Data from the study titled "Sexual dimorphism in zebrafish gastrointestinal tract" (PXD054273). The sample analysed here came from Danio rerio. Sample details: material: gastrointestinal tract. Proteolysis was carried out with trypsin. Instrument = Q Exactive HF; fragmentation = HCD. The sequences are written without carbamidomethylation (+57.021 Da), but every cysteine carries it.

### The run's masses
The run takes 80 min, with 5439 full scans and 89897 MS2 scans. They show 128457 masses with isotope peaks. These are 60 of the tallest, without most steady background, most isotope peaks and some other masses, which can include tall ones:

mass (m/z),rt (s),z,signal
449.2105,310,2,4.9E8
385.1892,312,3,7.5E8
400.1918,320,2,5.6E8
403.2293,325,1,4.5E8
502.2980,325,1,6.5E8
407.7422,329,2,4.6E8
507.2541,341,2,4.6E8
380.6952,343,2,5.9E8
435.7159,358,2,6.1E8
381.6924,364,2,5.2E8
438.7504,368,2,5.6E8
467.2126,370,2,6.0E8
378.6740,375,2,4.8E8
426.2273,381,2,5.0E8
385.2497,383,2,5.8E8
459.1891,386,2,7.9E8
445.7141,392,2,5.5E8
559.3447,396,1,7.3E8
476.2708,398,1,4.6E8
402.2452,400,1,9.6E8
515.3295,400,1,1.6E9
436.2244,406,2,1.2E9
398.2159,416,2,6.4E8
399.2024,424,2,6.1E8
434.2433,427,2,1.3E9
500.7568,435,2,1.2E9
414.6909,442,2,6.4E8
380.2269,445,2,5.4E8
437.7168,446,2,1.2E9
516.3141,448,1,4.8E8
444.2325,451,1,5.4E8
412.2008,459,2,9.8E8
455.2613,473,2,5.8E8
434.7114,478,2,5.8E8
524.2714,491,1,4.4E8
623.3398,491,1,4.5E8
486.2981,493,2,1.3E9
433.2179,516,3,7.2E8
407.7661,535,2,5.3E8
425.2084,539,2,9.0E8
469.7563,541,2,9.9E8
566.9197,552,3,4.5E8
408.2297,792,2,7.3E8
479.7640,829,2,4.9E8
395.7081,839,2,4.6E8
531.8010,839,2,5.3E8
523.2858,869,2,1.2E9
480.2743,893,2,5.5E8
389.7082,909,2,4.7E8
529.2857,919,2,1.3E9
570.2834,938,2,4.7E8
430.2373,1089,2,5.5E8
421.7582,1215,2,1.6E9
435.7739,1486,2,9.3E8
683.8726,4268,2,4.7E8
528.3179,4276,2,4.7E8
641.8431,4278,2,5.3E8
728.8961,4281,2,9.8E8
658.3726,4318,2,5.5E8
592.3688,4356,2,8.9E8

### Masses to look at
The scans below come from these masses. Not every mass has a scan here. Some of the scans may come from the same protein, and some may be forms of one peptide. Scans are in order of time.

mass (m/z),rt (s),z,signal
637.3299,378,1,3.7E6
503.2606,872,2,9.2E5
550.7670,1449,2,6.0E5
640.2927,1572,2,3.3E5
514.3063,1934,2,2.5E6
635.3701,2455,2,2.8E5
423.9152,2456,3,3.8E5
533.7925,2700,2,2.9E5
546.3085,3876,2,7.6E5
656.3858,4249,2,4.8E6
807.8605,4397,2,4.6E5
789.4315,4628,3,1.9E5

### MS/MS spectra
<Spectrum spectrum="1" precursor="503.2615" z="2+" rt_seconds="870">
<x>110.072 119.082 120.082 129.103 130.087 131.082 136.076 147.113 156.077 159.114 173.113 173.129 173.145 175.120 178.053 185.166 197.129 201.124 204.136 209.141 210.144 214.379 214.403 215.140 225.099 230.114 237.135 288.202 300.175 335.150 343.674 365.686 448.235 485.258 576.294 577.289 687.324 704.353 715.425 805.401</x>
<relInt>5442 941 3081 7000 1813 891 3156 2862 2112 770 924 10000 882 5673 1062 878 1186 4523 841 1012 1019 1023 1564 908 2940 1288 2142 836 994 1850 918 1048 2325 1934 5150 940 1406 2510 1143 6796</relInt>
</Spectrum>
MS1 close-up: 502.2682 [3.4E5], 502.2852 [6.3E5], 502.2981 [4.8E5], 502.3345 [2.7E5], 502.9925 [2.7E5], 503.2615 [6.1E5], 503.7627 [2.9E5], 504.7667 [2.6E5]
Candidates:
#1 SLTQQICR (98%)
Protein: Inositol hexakisphosphate and diphosphoinositol-pentakisphosphate kinase 1 isoform X1 (ppip5k1b, A0AC58IY18)
Explained peaks: 175.120 [y1+ +R], 335.150 [y2+ +C], 448.235 [y3+ +I], 576.294 [y4+ +Q], 704.353 [y5+ +Q], 805.401 [y6+ +T], 201.124 [b2+ +SL], 687.324 [y5-NH3+], 173.129 [a2+], 197.129 [LT-H2O internal], 215.140 [LT internal], 230.114 [TQ internal]

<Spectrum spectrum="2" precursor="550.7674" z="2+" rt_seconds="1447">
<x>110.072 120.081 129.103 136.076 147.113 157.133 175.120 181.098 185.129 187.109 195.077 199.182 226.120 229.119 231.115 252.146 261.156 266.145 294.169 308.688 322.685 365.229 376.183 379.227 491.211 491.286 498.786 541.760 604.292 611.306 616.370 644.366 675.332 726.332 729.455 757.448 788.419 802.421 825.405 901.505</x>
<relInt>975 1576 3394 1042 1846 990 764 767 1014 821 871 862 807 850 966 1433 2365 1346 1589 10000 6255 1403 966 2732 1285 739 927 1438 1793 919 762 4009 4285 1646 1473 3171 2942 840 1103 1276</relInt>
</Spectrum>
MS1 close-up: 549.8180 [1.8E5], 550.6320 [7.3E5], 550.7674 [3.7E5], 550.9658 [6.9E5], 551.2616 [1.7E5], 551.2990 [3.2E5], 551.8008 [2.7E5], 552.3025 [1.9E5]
Candidates:
#1 QFVDYATEK (90%)
Protein: Mitofusin 1 (mfn1b, Q6PFP9)
Explained peaks: 147.113 [y1+ +K], 611.306 [y5+], 726.332 [y6+ +D], 825.405 [y7+ +V], 129.103 [y1-H2O+], 541.760 [precursor-H2O++], 120.081 [immonium F], 136.076 [immonium Y]

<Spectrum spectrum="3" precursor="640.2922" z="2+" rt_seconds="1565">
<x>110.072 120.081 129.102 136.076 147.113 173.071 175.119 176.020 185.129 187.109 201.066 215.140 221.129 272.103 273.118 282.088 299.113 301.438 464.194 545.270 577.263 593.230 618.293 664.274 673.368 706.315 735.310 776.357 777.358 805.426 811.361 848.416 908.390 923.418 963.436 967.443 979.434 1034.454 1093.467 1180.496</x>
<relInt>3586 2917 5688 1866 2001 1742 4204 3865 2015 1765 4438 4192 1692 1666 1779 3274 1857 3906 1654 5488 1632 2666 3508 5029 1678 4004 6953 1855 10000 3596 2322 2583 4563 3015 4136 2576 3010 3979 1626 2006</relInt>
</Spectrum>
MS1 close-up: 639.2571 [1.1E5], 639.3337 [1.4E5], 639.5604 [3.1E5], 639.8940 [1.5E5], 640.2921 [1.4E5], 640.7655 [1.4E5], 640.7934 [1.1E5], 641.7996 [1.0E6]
Candidates:
#1 VSNAMAEEICR (99%)
Protein: Mitofusin 1 (mfn1b, Q6PFP9)
Explained peaks: 175.119 [y1+ +R], 706.315 [y5+], 777.358 [y6+ +A], 908.390 [y7+ +M], 979.434 [y8+ +A], 1093.467 [y9+ +N], 1180.496 [y10+ +S], 187.109 [b2+ +VS], 273.118 [SNA internal]

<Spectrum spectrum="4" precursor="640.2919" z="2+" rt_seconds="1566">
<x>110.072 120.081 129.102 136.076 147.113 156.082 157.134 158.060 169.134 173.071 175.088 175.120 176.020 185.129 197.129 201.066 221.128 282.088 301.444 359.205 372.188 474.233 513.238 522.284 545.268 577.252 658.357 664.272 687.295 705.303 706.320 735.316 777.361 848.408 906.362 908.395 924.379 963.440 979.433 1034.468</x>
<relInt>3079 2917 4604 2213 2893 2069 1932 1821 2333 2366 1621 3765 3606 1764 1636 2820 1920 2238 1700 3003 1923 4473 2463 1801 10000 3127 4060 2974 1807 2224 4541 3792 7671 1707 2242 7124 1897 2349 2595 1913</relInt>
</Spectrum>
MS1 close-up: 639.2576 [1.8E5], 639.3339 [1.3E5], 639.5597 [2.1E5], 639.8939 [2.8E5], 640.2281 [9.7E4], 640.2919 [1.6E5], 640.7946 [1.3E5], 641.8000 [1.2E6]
Same precursor as scan 3 and at about the same time. Shared peaks include that scan's y1+, y5+, y6+, y7+ and y8+.
Candidates:
#1 VSNAMAEEICR (99%)
Protein: Mitofusin 1 (mfn1b, Q6PFP9)
Explained peaks: 175.120 [y1+ +R], 706.320 [y5+], 777.361 [y6+ +A], 908.395 [y7+ +M], 979.433 [y8+ +A], 372.188 [b4+]

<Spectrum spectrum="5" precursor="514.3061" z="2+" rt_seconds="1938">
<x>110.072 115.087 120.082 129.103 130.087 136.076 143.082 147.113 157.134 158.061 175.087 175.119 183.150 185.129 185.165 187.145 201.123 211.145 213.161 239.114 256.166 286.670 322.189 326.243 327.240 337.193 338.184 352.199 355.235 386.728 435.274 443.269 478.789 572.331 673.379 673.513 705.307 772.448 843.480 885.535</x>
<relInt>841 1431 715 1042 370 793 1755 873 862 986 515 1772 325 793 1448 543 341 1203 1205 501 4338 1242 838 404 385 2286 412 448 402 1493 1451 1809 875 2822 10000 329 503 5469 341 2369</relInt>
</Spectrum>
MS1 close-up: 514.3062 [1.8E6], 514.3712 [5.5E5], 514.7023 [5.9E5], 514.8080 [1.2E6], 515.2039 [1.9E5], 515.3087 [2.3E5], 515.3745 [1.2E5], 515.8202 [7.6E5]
Candidates:
#1 AALVTHIFR (99%)
Protein: CMP-sialic acid transporter (slc35a1, B3DIQ6)
Explained peaks: 175.119 [y1+ +R], 322.189 [y2+ +F], 435.274 [y3+ +I], 572.331 [y4+ +H], 286.670 [y4++], 673.379 [y5+ +T], 337.193 [y5++], 772.448 [y6+ +V], 386.728 [y6++], 885.535 [y7+ +L], 443.269 [y7++], 478.789 [y8++ +A], 143.082 [b2+ +AA], 256.166 [b3+ +L], 355.235 [b4+ +V], 115.087 [a2+], 327.240 [a4+], 157.134 [AL-CO internal], 185.129 [AL internal], 185.165 [LV-CO internal], 201.123 [VT internal], 213.161 [LV internal], 239.114 [TH internal], 338.184 [VTH internal], 352.199 [THI internal], 110.072 [immonium H], 120.082 [immonium F]

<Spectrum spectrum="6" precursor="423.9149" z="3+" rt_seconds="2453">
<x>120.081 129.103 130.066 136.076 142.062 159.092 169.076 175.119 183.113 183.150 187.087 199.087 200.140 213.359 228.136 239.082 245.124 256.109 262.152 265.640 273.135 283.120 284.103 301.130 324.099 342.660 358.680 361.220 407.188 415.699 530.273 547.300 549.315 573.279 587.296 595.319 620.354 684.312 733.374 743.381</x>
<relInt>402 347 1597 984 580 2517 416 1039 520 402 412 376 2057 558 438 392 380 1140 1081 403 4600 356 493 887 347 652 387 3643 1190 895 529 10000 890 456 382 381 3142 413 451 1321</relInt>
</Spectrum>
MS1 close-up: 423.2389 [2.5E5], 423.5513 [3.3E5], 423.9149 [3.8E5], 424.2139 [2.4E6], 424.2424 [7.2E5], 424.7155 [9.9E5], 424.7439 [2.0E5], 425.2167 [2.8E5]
Candidates:
#1 IAGHLASVVGFAK (60%)
Protein: Solute carrier family 3 member 2b isoform X1 (slc3a2b, A0ACD6B586), if the peptide is right
Explained peaks: 183.113 [y3++ +FAK], 129.103 [y1-H2O+], 200.140 [y2-H2O+], 120.081 [immonium F]

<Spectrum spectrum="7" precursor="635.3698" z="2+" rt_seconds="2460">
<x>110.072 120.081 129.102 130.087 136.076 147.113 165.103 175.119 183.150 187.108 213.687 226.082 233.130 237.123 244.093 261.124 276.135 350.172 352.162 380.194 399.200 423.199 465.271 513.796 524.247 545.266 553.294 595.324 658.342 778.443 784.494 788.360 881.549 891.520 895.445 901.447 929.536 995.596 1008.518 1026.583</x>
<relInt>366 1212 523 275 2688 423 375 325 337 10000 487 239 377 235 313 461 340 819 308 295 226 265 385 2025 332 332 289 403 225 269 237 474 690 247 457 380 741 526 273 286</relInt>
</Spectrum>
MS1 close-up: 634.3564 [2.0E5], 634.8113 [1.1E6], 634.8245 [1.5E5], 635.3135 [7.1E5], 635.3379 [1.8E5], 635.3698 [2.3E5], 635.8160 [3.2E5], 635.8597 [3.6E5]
Candidates:
#1 IAGHLASVVGFAK (90%)
Protein: Solute carrier family 3 member 2b isoform X1 (slc3a2b, A0ACD6B586)
Explained peaks: 147.113 [y1+ +K], 778.443 [y8+], 891.520 [y9+ +L], 129.102 [y1-H2O+], 130.087 [y1-NH3+], 110.072 [immonium H], 120.081 [immonium F]

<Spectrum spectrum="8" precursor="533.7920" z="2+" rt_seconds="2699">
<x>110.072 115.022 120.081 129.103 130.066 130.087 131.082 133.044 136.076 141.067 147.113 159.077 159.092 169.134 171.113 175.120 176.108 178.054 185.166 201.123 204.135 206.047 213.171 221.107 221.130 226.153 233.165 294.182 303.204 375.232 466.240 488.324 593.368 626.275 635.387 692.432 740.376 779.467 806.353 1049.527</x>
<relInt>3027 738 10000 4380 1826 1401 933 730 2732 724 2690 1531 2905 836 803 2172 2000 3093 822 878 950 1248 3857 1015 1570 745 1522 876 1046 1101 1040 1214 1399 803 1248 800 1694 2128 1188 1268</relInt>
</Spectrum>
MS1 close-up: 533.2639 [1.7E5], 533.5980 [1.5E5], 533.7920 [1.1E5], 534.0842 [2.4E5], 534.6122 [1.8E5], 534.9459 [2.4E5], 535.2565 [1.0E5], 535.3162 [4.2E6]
Candidates:
#1 ASESVSVLFK (99%)
Protein: CMP-sialic acid transporter (slc35a1, B3DIQ6)
Explained peaks: 147.113 [y1+ +K], 294.182 [y2+ +F], 593.368 [y5+ +SVL], 692.432 [y6+ +V], 779.467 [y7+ +S], 159.077 [b2+ +AS], 129.103 [y1-H2O+], 130.087 [y1-NH3+], 488.324 [y4-H2O+], 141.067 [b2-H2O+], 131.082 [a2+], 120.081 [immonium F]

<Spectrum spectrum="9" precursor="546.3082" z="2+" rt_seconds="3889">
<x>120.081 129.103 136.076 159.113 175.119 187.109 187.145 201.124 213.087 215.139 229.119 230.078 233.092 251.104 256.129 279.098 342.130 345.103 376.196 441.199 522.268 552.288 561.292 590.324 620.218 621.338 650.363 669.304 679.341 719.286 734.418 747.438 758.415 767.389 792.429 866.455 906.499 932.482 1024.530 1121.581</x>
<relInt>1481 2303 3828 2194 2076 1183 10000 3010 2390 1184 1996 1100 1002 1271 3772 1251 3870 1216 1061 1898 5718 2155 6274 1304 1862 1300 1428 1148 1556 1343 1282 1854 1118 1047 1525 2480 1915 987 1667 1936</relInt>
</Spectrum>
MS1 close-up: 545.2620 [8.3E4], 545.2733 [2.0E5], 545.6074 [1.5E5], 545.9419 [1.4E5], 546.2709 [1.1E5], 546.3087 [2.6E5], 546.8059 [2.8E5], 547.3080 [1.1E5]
Candidates:
#1 LSVIIDEFR (90%)
Protein: Mitofusin 1 (mfn1b, Q6PFP9)
Explained peaks: 175.119 [y1+ +R], 679.341 [y5+], 792.429 [y6+ +I], 201.124 [b2+ +LS], 120.081 [immonium F]

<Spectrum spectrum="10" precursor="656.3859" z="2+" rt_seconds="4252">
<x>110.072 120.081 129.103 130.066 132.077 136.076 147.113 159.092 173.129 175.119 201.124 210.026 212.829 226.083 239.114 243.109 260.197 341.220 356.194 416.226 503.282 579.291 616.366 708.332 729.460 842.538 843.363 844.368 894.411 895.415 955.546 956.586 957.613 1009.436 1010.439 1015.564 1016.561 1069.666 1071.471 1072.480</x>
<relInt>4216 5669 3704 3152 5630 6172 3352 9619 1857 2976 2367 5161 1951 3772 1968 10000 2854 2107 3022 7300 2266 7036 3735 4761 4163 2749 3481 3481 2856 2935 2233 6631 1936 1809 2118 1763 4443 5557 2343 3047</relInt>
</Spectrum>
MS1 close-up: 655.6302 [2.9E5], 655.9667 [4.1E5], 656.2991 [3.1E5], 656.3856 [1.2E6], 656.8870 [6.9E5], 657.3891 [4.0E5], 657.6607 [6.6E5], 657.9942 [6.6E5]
Candidates:
#1 NQLNLLIQDIK (99%)
Protein: Mitofusin 1 (mfn1b, Q6PFP9)
Explained peaks: 147.113 [y1+ +K], 260.197 [y2+ +I], 503.282 [y4+ +QD], 616.366 [y5+ +I], 729.460 [y6+ +L], 842.538 [y7+ +L], 956.586 [y8+ +N], 1069.666 [y9+ +L], 243.109 [b2+ +NQ], 356.194 [b3+ +L], 129.103 [y1-H2O+], 226.083 [b2-NH3+], 341.220 [LNL internal]
Another precursor seems to contribute: THGFDGLDLDWEYPGSR, 3+, precursor 655.63. Ions: 175.119 [y1+], 239.114 [b2+], 416.226 [y4+], 579.291 [y5+], 708.332 [y6+], 843.363 [b8+], 894.411 [y7+], 1009.436 [y8+], 1071.471 [b10+]

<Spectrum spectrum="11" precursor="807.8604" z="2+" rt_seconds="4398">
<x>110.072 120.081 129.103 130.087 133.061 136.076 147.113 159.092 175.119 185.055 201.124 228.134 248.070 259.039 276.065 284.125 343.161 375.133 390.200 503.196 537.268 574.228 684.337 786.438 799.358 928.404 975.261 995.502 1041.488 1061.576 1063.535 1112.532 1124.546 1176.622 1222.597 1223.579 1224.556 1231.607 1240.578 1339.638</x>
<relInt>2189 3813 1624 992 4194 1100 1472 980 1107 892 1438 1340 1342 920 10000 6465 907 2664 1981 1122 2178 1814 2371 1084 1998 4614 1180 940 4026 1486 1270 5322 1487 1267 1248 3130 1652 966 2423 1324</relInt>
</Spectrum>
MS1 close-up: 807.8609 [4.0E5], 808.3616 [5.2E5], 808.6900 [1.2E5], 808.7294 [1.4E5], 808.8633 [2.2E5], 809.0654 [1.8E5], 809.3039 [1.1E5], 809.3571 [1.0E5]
Candidates:
#1 DCVQAIEDFFNEK (99%)
Protein: Tetraspanin (tspan2a, Q503H8)
Explained peaks: 147.113 [y1+ +K], 390.200 [y3+ +NE], 537.268 [y4+ +F], 684.337 [y5+ +F], 799.358 [y6+ +D], 928.404 [y7+ +E], 1041.488 [y8+ +I], 1112.532 [y9+ +A], 1240.578 [y10+ +Q], 1339.638 [y11+ +V], 276.065 [b2+ +DC], 375.133 [b3+ +V], 503.196 [b4+ +Q], 574.228 [b5+ +A], 129.103 [y1-H2O+], 130.087 [y1-NH3+], 1222.597 [y10-H2O+], 1223.579 [y10-NH3+], 248.070 [a2+], 228.134 [VQ internal], 120.081 [immonium F]

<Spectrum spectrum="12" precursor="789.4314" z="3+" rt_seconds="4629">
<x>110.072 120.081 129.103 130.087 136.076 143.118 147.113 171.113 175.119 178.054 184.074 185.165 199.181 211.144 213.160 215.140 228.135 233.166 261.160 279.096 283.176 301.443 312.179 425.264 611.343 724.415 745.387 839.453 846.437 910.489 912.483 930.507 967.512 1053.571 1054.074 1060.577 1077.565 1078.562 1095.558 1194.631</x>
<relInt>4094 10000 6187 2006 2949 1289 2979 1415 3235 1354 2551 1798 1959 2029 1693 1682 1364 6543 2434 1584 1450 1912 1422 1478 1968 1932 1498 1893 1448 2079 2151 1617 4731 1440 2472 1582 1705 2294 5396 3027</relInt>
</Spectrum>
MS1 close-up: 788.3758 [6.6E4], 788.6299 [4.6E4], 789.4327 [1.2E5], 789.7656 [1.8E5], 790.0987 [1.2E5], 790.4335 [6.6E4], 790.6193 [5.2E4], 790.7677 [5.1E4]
Candidates:
#1 FIGPGVNLFNLVQGADLWLHR (99%)
Protein: UDP glucuronosyltransferase 5 family, polypeptide B4 (ugt5b4, A1L1P5)
Explained peaks: 175.119 [y1+ +R], 312.179 [y2+ +H], 425.264 [y3+ +L], 611.343 [y4+ +W], 724.415 [y5+ +L], 839.453 [y6+ +D], 910.489 [y7+ +A], 967.512 [y8+ +G], 1095.558 [y9+ +Q], 1194.631 [y10+ +V], 1053.571 [y19++], 261.160 [b2+ +FI], 1077.565 [y9-H2O+], 233.166 [a2+], 143.118 [IG-CO internal], 171.113 [IG internal], 185.165 [LV-CO internal], 213.160 [LV internal], 228.135 [NL internal], 110.072 [immonium H], 120.081 [immonium F], 1054.074 [y19++ iso1], 1078.562 [y9-H2O+ iso1]

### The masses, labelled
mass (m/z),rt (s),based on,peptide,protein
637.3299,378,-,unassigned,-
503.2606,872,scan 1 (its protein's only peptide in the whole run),SLTQQICR,ppip5k1b (rests on one peptide)
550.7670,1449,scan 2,QFVDYATEK,mfn1b
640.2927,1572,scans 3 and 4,VSNAMAEEICR,mfn1b
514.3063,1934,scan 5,AALVTHIFR,slc35a1
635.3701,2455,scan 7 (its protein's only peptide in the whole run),IAGHLASVVGFAK,slc3a2b (rests on one peptide)
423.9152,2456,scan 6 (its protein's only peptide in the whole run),IAGHLASVVGFAK (uncertain),"slc3a2b, if the peptide is right (rests on one peptide)"
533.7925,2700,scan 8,ASESVSVLFK,slc35a1
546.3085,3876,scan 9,LSVIIDEFR,mfn1b
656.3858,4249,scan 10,NQLNLLIQDIK,mfn1b
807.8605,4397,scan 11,DCVQAIEDFFNEK,tspan2a
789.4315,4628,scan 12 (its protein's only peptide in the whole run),FIGPGVNLFNLVQGADLWLHR,ugt5b4 (rests on one peptide)

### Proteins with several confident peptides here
- Scans 2, 3, 4, 9 and 10: 4 peptides of Mitofusin 1 (mfn1b, Q6PFP9). These scans cover residues 381-391, 405-424 and 647-655 of its 740 residues.
- Scans 5 and 8: 2 peptides of CMP-sialic acid transporter (slc35a1, B3DIQ6). These scans cover residues 2-11 and 73-81 of its 337 residues.